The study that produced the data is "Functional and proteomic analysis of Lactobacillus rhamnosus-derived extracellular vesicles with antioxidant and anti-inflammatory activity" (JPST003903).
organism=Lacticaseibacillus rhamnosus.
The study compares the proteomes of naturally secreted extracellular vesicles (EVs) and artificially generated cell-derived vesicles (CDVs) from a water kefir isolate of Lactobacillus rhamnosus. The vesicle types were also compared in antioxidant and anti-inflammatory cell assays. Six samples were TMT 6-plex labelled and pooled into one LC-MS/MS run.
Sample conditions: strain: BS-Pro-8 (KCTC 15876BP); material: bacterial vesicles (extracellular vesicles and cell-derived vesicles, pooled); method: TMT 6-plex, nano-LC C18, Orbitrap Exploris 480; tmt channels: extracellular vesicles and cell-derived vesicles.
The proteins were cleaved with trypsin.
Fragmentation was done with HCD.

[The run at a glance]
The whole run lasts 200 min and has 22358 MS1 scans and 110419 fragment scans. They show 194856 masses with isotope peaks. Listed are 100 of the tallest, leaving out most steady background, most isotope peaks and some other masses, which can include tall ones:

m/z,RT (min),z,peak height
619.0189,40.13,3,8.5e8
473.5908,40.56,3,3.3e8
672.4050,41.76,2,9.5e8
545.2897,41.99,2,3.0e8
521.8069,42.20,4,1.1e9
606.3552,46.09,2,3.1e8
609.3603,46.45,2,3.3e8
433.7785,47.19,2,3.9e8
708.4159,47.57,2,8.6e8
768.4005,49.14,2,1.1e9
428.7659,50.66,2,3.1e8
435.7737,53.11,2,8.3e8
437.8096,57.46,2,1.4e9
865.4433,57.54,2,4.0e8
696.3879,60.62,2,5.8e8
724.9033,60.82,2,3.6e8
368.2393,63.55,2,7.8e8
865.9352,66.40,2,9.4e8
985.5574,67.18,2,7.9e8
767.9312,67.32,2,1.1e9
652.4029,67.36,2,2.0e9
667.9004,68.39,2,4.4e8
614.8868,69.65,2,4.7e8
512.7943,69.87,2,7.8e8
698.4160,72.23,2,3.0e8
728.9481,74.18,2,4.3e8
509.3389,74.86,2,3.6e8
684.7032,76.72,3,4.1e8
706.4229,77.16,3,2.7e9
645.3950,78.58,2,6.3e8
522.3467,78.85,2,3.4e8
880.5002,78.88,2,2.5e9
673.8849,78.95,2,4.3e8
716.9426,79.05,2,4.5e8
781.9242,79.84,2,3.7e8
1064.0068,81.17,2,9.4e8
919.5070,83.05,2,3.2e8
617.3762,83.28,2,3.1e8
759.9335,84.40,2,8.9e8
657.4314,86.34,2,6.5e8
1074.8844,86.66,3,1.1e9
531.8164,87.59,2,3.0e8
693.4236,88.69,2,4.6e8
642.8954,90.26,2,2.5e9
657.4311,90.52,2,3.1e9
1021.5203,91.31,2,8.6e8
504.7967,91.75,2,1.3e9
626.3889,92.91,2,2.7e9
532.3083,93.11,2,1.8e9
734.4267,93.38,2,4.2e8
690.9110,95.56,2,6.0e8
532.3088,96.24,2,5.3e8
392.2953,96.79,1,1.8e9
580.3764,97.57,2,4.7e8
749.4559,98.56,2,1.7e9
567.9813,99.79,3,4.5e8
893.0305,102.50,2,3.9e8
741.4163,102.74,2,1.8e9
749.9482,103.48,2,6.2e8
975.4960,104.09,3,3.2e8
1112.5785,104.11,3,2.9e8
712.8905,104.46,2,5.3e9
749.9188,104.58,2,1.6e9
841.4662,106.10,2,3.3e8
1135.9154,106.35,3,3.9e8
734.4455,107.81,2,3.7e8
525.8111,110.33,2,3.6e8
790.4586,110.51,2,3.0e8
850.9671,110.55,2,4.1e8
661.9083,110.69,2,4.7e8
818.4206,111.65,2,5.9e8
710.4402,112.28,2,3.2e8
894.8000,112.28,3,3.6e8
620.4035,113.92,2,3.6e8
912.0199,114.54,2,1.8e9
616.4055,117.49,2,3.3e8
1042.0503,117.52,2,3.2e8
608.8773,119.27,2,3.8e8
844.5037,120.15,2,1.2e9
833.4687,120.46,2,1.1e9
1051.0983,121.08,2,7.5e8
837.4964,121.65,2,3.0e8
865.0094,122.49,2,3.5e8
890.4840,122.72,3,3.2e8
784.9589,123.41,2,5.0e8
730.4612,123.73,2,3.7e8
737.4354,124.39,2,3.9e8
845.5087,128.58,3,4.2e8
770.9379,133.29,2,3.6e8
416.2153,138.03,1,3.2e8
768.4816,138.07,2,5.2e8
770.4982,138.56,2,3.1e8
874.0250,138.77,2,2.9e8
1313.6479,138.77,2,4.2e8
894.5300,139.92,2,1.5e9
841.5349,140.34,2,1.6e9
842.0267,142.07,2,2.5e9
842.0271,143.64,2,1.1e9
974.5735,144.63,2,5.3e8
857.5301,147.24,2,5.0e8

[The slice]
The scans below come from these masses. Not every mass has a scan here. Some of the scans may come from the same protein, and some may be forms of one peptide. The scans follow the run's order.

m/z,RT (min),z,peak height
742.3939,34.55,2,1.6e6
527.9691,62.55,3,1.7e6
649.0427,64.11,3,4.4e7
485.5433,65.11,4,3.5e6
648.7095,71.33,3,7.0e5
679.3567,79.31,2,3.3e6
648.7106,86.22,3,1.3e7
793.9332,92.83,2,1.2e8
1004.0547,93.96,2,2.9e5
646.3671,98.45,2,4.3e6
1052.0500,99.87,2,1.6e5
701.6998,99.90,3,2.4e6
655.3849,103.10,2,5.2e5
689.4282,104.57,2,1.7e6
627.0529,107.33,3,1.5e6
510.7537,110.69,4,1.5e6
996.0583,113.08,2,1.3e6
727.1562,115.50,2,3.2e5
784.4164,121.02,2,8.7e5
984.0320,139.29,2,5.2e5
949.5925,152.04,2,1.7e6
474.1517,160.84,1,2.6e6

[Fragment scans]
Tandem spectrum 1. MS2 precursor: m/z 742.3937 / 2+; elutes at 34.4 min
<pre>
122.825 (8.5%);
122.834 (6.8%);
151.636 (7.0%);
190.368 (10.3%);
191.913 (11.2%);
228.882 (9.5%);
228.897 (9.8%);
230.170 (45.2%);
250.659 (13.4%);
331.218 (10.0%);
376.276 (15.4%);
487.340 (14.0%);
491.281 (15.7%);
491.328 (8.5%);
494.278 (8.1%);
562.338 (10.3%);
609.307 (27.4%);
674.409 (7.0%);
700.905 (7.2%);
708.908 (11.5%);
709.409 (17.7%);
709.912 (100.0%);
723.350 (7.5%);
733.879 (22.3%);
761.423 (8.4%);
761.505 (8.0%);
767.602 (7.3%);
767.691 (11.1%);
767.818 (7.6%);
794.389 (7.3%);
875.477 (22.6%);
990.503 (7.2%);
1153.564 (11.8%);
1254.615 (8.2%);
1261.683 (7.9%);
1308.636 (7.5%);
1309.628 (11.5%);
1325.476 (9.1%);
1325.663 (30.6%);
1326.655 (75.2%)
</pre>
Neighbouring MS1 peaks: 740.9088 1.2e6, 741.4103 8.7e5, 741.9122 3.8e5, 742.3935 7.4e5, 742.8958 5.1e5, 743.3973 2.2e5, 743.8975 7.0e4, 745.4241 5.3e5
Fragment matches: intact tag 230.170, b1 331.218, y1 376.276, b2 494.278, y3 562.338, b3 609.307, b4 723.350, parent-NH3++ 733.879, b5 794.389, y6 875.477, y7 990.503, y8 1153.564
Shortlist: {"(+229.16)-TYDNAQGQ(+0.98)K(+229.16)": 0.95}

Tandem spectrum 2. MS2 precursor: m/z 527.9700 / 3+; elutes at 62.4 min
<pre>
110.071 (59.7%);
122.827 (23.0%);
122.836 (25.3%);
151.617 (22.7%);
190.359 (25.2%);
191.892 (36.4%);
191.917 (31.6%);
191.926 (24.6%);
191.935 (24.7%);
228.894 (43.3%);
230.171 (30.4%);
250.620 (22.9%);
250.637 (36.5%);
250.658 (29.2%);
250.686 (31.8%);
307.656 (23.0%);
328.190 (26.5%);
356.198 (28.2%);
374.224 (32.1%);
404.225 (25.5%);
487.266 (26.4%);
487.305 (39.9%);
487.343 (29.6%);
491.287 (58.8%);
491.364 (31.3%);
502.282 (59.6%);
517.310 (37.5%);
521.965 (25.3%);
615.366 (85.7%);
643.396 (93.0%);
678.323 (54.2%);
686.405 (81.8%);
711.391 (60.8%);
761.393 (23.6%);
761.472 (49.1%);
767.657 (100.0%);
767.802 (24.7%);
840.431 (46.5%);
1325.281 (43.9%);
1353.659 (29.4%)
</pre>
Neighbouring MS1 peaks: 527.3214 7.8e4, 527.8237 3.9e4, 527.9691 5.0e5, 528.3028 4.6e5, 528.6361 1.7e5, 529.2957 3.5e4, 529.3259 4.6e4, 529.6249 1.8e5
Fragment matches: imm H 110.071, intact tag 230.171, y6++ 356.198, b2 374.224, y3 404.225, b3 487.305, y4 517.310, parent-H2O+++ 521.965, b5 643.396, y6 711.391, y7 840.431
Shortlist: {"(+229.16)-GSLVGVEGHIQTR": 0.99}

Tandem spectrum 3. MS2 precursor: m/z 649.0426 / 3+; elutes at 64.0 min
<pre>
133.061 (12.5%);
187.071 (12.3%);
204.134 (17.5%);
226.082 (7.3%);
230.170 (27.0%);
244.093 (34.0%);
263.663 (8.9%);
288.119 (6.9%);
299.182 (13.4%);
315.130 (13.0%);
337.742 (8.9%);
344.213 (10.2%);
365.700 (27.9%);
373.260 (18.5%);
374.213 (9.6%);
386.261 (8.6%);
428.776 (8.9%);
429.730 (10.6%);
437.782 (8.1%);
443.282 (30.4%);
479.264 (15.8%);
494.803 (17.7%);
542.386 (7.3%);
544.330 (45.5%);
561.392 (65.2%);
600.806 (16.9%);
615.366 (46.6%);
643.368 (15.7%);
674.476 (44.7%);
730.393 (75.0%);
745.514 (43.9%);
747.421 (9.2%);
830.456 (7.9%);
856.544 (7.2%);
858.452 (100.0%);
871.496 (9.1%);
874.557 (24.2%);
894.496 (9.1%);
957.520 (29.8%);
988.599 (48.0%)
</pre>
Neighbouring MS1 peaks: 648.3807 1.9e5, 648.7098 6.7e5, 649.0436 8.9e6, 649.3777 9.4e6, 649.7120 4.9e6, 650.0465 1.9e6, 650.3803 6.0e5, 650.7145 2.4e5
Fragment matches: none
Shortlist: unknown

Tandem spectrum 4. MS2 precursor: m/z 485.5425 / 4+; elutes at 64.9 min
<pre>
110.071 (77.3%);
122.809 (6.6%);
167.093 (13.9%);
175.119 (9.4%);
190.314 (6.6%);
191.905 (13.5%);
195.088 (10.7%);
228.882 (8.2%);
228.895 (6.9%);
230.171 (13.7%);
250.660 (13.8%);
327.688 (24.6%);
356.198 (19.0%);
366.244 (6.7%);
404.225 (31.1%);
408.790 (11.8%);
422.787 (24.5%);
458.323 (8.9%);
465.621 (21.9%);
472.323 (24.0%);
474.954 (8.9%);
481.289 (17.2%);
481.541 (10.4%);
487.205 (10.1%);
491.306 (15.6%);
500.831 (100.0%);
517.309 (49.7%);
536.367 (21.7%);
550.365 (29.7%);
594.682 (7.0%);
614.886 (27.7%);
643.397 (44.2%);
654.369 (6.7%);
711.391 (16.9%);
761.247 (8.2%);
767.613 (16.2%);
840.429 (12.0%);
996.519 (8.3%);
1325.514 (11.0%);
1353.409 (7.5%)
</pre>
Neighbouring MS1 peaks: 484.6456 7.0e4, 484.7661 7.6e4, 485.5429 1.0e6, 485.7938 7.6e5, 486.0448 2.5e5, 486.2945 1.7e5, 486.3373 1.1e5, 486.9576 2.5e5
Compared with scan 2, the neutral mass is about 357.25 Da heavier. Recurring here: that scan's y3, y4, y6, y6++ and y7.
Fragment matches: imm H 110.071, int(GH-CO) 167.093, y1 175.119, int(GH) 195.088, intact tag 230.171, y5++ 327.688, y6++ 356.198, b3++ 366.244, y3 404.225, b4++ 422.787, b5++ 472.323, b10+++ 474.954, parent-NH3++++ 481.289, parent-NH3++++ iso1 481.541, b6++ 500.831, y4 517.309, b7++ 550.365, b8++ 614.886, b9++ 643.397, y5 654.369, y6 711.391, y7 840.429, y9 996.519
Shortlist: {"(+229.16)-K(+229.16)GSLVGVEGHIQTR": 0.99}

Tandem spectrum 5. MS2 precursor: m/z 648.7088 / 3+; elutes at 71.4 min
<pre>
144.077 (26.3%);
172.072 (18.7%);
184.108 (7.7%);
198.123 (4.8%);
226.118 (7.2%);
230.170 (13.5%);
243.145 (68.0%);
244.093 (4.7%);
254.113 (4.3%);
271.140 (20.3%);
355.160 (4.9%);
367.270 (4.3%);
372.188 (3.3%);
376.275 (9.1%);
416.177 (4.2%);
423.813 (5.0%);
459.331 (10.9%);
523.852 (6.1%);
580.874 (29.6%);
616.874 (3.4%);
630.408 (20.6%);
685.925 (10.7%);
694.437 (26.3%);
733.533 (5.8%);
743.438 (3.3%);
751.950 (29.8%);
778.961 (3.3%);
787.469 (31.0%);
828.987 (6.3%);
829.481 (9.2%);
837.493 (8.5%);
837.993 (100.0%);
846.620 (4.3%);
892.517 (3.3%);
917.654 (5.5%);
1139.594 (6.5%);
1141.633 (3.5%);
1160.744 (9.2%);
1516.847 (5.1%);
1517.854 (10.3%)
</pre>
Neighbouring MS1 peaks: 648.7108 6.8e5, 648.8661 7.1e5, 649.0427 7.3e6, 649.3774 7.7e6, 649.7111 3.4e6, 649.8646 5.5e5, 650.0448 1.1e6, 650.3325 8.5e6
Fragment matches: intact tag 230.170, y2++ 367.270, y1 376.275, y2 733.533, y9++ 778.961
Shortlist: {"(+229.16)-SAENFANFTK(+229.16)K(+229.16)": 0.35}

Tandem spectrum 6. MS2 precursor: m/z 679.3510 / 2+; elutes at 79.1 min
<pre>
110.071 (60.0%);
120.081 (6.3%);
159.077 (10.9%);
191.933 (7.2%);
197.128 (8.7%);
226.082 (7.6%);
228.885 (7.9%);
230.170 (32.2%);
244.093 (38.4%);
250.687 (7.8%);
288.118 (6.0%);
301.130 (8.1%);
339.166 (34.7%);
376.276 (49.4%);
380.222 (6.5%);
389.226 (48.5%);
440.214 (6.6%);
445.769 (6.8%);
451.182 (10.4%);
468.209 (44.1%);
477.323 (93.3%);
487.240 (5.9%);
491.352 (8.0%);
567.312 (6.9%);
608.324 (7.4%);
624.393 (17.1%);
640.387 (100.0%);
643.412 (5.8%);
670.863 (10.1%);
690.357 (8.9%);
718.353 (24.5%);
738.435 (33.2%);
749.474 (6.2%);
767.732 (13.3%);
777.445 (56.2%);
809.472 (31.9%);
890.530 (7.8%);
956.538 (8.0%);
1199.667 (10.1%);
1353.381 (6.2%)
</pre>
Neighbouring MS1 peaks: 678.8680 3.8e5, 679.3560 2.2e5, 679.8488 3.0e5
Fragment matches: imm F 120.081, b2 159.077, intact tag 230.170, b3 288.118, y1 376.276, y2 477.323, y3 624.393, y4 738.435, y5 809.472, y6 956.538
Shortlist: {"SAENFANFTK(+229.16)": 0.99}

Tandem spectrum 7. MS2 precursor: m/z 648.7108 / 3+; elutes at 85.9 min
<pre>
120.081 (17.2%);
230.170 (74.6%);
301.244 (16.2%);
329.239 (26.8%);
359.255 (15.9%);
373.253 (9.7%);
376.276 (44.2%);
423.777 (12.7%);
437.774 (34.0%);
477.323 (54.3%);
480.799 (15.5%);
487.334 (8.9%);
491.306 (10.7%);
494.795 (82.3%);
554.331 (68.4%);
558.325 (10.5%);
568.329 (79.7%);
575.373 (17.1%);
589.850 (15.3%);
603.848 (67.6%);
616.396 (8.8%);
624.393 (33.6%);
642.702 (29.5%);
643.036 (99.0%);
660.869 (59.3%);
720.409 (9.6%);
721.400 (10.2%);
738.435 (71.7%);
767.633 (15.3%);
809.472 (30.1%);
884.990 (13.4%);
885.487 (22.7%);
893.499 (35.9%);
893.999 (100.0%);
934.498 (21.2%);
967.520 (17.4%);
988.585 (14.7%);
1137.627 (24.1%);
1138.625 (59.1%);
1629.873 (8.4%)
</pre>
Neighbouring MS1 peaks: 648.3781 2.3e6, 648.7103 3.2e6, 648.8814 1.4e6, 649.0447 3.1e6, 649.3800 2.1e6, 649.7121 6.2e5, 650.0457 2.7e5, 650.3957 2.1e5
Compared with scan 6, the neutral mass is about 586.42 Da heavier. Shared peaks include scan 6's y1, y2, y3, y4 and y5.
Fragment matches: imm F 120.081, intact tag 230.170, b3++ 373.253, y1 376.276, b4++ 437.774, y2 477.323, b5++ 494.795, b6++ 568.329, b7++ 603.848, y3 624.393, parent-H2O+++ 642.702, parent-NH3+++ 643.036, b8++ 660.869, y4 738.435, y5 809.472, b5 988.585
Shortlist: {"(+229.16)-K(+229.16)SAENFANFTK(+229.16)": 0.99}

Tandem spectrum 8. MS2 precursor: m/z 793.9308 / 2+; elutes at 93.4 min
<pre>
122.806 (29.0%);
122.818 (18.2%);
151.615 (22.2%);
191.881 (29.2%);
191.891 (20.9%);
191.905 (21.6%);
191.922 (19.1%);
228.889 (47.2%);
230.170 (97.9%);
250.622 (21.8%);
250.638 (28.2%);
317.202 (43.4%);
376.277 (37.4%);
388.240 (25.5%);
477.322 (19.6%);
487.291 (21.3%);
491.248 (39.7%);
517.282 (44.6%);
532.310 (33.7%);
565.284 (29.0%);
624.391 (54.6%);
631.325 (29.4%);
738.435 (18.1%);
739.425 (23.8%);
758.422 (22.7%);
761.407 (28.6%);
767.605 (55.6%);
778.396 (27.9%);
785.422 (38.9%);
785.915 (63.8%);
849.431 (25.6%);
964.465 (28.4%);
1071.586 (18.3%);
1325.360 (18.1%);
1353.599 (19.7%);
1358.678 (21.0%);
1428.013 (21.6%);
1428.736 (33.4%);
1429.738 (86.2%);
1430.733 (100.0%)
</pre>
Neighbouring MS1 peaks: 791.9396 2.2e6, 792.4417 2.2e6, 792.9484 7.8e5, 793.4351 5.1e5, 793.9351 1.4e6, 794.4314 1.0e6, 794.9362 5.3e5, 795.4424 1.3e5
Compared with scan 6, the neutral mass is about 229.16 Da heavier. The peaks in common include that scan's y1, y2, y3 and y4. Shifted by that mass: that scan's b2 to 388.240, b3 to 517.282.
Fragment matches: intact tag 230.170, b1 317.202, y1 376.277, b2 388.240, y2 477.322, b3 517.282, y3 624.391, b4 631.325, y4 738.435, b5 778.396, parent-NH3++ 785.422, b6 849.431
Shortlist: {"(+229.16)-SAENFANFTK(+229.16)": 0.99}

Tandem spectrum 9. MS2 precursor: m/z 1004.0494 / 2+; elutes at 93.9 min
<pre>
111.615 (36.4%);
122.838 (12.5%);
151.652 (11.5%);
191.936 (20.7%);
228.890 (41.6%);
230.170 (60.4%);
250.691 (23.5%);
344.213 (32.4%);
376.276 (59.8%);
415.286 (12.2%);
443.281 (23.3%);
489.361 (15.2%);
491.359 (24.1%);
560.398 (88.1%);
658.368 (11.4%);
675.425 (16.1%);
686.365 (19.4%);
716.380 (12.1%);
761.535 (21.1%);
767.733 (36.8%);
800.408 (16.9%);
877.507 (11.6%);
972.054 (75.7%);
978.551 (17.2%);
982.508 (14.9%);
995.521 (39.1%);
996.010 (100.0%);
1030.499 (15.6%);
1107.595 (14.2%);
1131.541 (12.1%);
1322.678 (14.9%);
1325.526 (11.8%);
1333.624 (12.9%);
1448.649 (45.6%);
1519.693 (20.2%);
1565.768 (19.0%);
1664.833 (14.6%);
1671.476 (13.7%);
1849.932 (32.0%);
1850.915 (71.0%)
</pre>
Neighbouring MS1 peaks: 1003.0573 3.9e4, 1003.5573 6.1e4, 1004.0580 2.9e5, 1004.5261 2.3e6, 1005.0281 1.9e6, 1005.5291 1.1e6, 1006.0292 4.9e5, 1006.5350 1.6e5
Fragment matches: intact tag 230.170, y1 376.276, b5 716.380, parent-CH4SO++ 972.054, parent-NH3++ 995.521, y9 1107.595
Shortlist: {"(+229.16)-DQATAIAAQAVM(+15.99)GSAK(+229.16)": 0.60, "(+229.16)-LDYVNAQGDQANLK(+229.16)": 0.05}

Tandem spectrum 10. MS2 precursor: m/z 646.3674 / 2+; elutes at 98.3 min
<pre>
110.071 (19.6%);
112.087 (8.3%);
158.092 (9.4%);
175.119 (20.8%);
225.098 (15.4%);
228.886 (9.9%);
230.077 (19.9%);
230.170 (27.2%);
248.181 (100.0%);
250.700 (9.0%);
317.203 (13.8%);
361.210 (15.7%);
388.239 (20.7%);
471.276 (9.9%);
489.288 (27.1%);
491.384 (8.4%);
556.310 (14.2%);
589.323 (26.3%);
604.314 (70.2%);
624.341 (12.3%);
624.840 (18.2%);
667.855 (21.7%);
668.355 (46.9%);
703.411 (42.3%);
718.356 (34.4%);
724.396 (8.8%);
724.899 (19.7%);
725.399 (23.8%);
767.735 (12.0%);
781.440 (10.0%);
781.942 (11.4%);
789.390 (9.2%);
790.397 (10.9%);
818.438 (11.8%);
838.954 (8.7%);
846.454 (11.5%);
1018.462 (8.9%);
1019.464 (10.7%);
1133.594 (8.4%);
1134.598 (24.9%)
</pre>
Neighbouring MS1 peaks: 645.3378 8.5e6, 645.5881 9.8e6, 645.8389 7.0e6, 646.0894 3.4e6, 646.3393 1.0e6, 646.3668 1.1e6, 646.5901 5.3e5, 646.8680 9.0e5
Fragment matches: imm R-NH3 112.087, y1-NH3 158.092, y1 175.119, intact tag 230.170, b1 361.210, b3 589.323, y7 703.411, y8 818.438, b6 846.454
Shortlist: {"(+229.16)-MLN(+0.98)SVALTGR": 0.99}

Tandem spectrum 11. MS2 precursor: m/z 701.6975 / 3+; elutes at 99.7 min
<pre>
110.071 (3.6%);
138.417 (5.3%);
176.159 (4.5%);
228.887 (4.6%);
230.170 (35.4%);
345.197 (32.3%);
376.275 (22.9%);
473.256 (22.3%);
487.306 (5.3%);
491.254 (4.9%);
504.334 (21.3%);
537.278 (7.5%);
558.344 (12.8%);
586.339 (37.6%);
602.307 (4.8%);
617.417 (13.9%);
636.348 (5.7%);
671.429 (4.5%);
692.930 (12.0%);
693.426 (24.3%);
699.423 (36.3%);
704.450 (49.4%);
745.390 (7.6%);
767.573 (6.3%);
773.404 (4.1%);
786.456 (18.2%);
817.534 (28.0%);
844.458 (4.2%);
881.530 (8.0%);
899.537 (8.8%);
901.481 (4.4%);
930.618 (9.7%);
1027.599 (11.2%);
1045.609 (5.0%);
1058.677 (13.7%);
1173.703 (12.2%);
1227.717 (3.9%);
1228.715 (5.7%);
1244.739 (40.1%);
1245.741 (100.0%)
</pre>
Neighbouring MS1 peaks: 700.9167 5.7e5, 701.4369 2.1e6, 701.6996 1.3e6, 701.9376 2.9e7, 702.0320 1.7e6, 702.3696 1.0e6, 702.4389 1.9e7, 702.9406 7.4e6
Fragment matches: imm H 110.071, intact tag 230.170, y5 537.278, y6 636.348, b5 745.390, y7 773.404, b6 844.458, b7 901.481
Shortlist: {"(+229.16)-EVEGTVGPGAGFHVFGTGR": 0.90}
Likely co-fragmented peptide: (+229.16)-DQLISLQK(+229.16), charge 2, m/z 701.94; its peaks: y1 376.275, b2 473.256, y2 504.334, b3 586.339, y3 617.417, b4 699.423, y4 704.450, b5 786.456, y5 817.534, b6 899.537, y6 930.618, b7 1027.599, y7 1058.677

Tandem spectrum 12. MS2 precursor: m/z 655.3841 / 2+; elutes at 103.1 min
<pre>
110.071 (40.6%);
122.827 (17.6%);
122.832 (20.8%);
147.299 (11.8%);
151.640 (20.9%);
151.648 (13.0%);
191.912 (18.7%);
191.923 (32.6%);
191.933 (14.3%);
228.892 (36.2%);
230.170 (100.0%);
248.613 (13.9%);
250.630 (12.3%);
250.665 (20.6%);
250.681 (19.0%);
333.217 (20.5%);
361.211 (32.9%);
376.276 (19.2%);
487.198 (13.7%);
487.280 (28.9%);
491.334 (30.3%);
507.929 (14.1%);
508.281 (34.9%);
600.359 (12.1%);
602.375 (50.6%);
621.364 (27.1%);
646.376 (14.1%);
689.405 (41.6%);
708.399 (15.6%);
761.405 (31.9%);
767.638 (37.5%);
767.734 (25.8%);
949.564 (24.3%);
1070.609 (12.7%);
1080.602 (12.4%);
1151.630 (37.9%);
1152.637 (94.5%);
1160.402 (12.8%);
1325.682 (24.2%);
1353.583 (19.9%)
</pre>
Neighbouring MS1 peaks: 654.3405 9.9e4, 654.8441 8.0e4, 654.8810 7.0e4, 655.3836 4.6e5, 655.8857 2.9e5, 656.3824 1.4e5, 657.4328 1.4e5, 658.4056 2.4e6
Fragment matches: intact tag 230.170, a1 333.217, b1 361.211, y1 376.276, b2 508.281, y3 602.375, b3 621.364, parent-H2O++ 646.376, y4 689.405, b4 708.399, y6 949.564
Shortlist: {"(+229.16)-MFLSPEK(+229.16)": 0.98}

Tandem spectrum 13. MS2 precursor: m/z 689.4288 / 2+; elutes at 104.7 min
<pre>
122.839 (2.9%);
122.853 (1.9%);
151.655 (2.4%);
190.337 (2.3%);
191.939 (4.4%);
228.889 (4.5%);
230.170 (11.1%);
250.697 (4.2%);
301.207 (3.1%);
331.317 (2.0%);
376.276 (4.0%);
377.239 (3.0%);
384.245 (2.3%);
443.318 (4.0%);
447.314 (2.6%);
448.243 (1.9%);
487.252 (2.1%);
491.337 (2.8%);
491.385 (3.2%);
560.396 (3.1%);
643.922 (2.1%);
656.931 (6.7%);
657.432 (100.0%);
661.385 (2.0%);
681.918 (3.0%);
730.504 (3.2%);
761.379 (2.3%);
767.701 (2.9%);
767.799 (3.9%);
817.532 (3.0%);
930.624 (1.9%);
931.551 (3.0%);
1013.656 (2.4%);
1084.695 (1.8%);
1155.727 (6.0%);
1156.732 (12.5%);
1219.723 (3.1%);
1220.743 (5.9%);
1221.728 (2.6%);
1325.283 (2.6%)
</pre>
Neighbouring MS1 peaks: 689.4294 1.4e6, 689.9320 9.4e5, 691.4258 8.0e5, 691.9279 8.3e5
Fragment matches: intact tag 230.170, b1 301.207, y1 376.276, b2-CH4SO 384.245, y2 447.314, b2 448.243, y3 560.396, parent-CH4SO++ 657.432, y5 730.504, y6 817.532, y7 930.624, b7 931.551, y8-CH4SO 1013.656
Shortlist: {"(+229.16)-AM(+15.99)ISGLLAK(+229.16)": 0.90}

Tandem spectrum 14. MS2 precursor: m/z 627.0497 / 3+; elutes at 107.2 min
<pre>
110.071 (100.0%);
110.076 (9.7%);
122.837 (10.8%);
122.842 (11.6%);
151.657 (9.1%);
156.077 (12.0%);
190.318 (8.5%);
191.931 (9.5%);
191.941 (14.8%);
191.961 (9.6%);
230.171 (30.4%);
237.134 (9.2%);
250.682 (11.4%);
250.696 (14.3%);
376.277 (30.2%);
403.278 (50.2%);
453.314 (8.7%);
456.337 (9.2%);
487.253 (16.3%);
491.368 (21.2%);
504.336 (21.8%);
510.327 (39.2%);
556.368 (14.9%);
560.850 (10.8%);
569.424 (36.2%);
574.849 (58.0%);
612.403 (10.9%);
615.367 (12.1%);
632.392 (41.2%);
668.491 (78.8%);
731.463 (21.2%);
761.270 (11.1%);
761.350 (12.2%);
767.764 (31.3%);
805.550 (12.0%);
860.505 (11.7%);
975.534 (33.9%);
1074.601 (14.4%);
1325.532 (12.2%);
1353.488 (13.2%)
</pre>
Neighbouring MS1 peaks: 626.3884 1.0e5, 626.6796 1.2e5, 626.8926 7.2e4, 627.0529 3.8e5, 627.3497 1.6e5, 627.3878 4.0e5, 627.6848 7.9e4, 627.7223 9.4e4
Fragment matches: imm H 110.071, intact tag 230.171, int(VH) 237.134, y1 376.277, b5++ 403.278, b2 456.337, y2 504.336, b7++ 510.327, b3 569.424, b8++ 574.849, y3-NH3 615.367, y3 632.392, b4 668.491, y4 731.463, b5 805.550, y5 860.505, y6 975.534, y7 1074.601
Shortlist: {"(+229.16)-LLIVHVDEVQQK(+229.16)": 0.99}

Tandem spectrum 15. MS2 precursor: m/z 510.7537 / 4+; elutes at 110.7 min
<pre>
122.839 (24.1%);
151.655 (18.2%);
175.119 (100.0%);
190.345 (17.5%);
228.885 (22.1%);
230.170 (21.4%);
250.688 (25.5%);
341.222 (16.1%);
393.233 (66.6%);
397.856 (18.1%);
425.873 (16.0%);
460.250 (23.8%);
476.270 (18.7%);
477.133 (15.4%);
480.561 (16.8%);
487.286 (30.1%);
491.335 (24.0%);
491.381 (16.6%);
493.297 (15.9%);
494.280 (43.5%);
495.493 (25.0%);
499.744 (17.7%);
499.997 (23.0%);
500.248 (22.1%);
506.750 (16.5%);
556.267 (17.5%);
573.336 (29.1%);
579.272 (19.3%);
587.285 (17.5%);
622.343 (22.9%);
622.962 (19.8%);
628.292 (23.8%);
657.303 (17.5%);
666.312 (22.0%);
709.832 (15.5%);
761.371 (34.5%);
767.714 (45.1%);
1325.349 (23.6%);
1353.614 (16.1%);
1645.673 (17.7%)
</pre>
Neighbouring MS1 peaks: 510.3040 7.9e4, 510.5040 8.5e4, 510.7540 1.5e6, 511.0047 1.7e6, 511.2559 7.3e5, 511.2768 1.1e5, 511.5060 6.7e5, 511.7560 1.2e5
Fragment matches: none
Shortlist: none found

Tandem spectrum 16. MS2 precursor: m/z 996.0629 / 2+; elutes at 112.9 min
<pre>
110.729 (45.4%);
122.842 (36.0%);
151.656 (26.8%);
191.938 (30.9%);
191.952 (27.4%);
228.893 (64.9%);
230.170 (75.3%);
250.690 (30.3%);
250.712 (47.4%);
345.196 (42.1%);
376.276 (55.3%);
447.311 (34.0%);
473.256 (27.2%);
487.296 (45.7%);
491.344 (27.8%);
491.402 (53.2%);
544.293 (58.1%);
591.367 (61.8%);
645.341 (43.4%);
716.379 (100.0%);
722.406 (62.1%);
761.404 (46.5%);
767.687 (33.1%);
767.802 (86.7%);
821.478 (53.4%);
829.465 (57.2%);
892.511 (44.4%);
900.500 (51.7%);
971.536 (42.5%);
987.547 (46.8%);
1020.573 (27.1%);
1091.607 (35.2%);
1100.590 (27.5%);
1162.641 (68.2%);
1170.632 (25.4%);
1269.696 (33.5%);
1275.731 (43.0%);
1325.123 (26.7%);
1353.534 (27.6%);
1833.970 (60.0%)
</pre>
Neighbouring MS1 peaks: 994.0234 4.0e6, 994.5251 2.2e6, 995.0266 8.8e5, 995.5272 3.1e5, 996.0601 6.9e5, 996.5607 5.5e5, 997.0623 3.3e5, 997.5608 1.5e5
Fragment matches: intact tag 230.170, b1 345.196, y1 376.276, y2 447.311, b2 473.256, b3 544.293, y4 591.367, b4 645.341, b5 716.379, y5 722.406, y6 821.478, b6 829.465, y7 892.511, b7 900.500, b8 971.536, parent-NH3++ 987.547, y8 1020.573, y9 1091.607, y10 1162.641, b10 1170.632, b11 1269.696, y11 1275.731
Shortlist: {"(+229.16)-DQATAIAAQAVMGSAK(+229.16)": 0.90}

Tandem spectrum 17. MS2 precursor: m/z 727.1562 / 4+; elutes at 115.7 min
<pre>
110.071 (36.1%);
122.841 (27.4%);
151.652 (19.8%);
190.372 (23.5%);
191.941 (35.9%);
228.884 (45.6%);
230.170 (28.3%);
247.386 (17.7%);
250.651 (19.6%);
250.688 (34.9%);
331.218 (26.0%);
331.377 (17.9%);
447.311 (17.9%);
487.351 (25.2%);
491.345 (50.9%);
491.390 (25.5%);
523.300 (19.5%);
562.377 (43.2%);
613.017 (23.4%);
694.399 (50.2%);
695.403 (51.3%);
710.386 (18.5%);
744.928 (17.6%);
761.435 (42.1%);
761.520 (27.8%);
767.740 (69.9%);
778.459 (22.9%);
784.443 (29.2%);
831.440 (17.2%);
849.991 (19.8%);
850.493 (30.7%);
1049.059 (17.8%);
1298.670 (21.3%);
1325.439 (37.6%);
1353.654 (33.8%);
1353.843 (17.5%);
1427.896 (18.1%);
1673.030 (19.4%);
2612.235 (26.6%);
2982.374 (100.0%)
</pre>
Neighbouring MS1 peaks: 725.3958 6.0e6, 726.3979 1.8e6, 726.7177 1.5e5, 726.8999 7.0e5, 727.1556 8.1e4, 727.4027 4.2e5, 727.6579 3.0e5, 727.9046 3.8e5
Fragment matches: imm H 110.071, intact tag 230.170, y2 447.311, b13++ 744.928, y5-NH3 761.435, y5 778.459, b6 784.443, b15++ 849.991, b15++ iso1 850.493
Shortlist: {"(+229.16)-AVAPTDIVLHGGQPLHYEPYAAK(+229.16)": 0.40}

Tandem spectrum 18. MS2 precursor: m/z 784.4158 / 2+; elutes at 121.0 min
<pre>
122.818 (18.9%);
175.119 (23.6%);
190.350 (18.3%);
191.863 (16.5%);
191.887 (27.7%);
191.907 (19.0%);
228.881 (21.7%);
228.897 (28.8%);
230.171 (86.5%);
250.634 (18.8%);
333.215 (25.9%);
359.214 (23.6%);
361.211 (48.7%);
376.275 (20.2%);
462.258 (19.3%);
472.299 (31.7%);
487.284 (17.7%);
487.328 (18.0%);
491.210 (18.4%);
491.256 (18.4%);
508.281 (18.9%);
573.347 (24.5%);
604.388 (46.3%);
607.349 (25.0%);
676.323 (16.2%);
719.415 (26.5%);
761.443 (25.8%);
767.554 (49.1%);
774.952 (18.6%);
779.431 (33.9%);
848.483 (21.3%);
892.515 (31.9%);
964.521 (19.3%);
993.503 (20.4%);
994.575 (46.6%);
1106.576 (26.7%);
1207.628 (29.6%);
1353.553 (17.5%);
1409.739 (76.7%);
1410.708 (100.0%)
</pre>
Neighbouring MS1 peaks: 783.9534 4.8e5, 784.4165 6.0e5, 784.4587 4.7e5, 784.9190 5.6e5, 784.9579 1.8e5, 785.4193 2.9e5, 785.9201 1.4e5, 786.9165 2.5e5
Fragment matches: y1 175.119, intact tag 230.171, a1 333.215, b1 361.211, b2 462.258, y7 676.323, b5 779.431, b6 892.515, y10 993.503, y11 1106.576, y12 1207.628
Shortlist: {"(+229.16)-MTIGFIGAGNMAR": 0.99}

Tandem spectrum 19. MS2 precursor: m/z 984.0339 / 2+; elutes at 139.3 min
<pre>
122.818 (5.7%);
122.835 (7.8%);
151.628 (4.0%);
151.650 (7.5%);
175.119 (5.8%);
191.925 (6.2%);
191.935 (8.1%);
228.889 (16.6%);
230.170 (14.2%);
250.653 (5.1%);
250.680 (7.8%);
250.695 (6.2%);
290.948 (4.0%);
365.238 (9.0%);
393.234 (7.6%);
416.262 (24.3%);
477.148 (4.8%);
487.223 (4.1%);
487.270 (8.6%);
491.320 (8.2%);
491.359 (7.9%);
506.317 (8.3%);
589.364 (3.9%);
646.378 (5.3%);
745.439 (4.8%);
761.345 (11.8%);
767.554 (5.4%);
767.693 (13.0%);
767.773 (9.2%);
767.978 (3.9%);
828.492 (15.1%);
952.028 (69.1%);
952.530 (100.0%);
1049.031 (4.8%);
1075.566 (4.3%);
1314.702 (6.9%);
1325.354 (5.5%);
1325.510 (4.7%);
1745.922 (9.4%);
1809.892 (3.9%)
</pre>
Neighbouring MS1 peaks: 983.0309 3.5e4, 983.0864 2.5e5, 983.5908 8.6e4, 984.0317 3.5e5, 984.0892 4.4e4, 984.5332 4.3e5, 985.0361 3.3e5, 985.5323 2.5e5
Fragment matches: y1 175.119, intact tag 230.170, a1 365.238, b1 393.234, y4 416.262, b2 506.317, b4-CH4SO 646.378, y8 828.492, parent-CH4SO++ 952.028, parent-CH4SO++ iso1 952.530, b9-CH4SO 1075.566, y14 1314.702
Shortlist: {"(+229.16)-YLM(+15.99)GVGSADALIDGALR": 0.85}

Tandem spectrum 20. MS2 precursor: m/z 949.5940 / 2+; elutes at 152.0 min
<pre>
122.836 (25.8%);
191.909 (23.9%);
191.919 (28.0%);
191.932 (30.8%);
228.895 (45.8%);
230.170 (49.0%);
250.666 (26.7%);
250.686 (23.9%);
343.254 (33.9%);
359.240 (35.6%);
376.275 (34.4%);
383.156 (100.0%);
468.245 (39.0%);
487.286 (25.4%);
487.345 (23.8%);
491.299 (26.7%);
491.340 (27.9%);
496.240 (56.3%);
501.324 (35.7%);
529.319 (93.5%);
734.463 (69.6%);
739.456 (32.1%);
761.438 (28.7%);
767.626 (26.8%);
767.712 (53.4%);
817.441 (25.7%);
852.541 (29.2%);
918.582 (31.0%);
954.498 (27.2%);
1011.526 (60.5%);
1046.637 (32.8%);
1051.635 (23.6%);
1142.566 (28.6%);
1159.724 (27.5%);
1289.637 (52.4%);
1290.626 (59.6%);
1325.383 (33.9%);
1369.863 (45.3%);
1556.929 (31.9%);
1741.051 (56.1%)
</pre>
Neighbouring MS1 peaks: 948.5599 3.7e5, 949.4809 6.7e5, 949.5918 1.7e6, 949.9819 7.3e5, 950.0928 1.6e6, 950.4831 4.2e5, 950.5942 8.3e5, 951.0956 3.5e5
Fragment matches: intact tag 230.170, b1 343.254, y1 376.275, a3 501.324, b3 529.319, y5 734.463, b5 739.456, b6 852.541, y7 918.582, y8 1046.637, b8 1051.635, y9 1159.724, y11 1369.863
Shortlist: {"(+229.16)-LGEPILQAIGSTLK(+229.16)": 0.99}

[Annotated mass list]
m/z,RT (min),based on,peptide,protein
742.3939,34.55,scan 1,(+229.16)-TYDNAQGQ(+0.98)K(+229.16),Single-stranded DNA-binding protein (A0AAX0K5D3)
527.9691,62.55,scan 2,(+229.16)-GSLVGVEGHIQTR,Single-stranded DNA-binding protein (A0AAX0K5D3)
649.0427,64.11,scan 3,unknown,-
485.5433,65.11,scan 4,(+229.16)-K(+229.16)GSLVGVEGHIQTR,Single-stranded DNA-binding protein (A0AAX0K5D3)
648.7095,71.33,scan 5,(+229.16)-SAENFANFTK(+229.16)K(+229.16) (only a guess),"Single-stranded DNA-binding protein (A0AAX0K5D3), if the peptide is right"
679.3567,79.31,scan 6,SAENFANFTK(+229.16),Single-stranded DNA-binding protein (A0AAX0K5D3)
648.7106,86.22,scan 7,(+229.16)-K(+229.16)SAENFANFTK(+229.16),Single-stranded DNA-binding protein (A0AAX0K5D3)
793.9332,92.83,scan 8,(+229.16)-SAENFANFTK(+229.16),Single-stranded DNA-binding protein (A0AAX0K5D3)
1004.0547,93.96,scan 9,(+229.16)-DQATAIAAQAVM(+15.99)GSAK(+229.16) (uncertain),"proC, if the peptide is right"
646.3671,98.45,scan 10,(+229.16)-MLN(+0.98)SVALTGR,Single-stranded DNA-binding protein (A0AAX0K5D3)
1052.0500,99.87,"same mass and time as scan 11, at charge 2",(+229.16)-EVEGTVGPGAGFHVFGTGR,FMN-binding protein (A0AAX0K5V2)
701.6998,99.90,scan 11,(+229.16)-EVEGTVGPGAGFHVFGTGR,FMN-binding protein (A0AAX0K5V2)
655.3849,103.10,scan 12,(+229.16)-MFLSPEK(+229.16),tgt
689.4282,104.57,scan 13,(+229.16)-AM(+15.99)ISGLLAK(+229.16),proC
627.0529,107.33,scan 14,(+229.16)-LLIVHVDEVQQK(+229.16),FMN-binding protein (A0AAX0K5V2)
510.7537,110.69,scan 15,unknown,-
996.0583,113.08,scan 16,(+229.16)-DQATAIAAQAVMGSAK(+229.16),proC
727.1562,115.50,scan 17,(+229.16)-AVAPTDIVLHGGQPLHYEPYAAK(+229.16) (only a guess),"proC, if the peptide is right"
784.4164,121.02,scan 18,(+229.16)-MTIGFIGAGNMAR,proC
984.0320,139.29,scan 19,(+229.16)-YLM(+15.99)GVGSADALIDGALR,tgt
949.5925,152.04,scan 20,(+229.16)-LGEPILQAIGSTLK(+229.16),proC
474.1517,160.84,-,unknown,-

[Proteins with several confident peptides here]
- Scans 1, 2, 4, 6, 7, 8 and 10: 6 peptides of Single-stranded DNA-binding protein (BWR10_00070, A0AAX0K5D3). These scans cover residues 1-10 and 56-89 of its 198 residues. Scan 5 may belong here too.
- Scans 11 and 14: 2 peptides of FMN-binding protein (BWR10_00295, A0AAX0K5V2). These scans cover residues 87-105 and 126-137 of its 138 residues.
- Scans 12 and 19: 2 peptides of Queuine tRNA-ribosyltransferase (tgt, A0A180BIT1). These scans cover residues 126-132 and 247-263 of its 380 residues.
- Scans 13, 16, 18 and 20: 4 peptides of Pyrroline-5-carboxylate reductase (proC, A0AAP8J0L2). These scans cover residues 1-22, 73-86 and 197-212 of its 265 residues. Scans 9 and 17 may belong here too.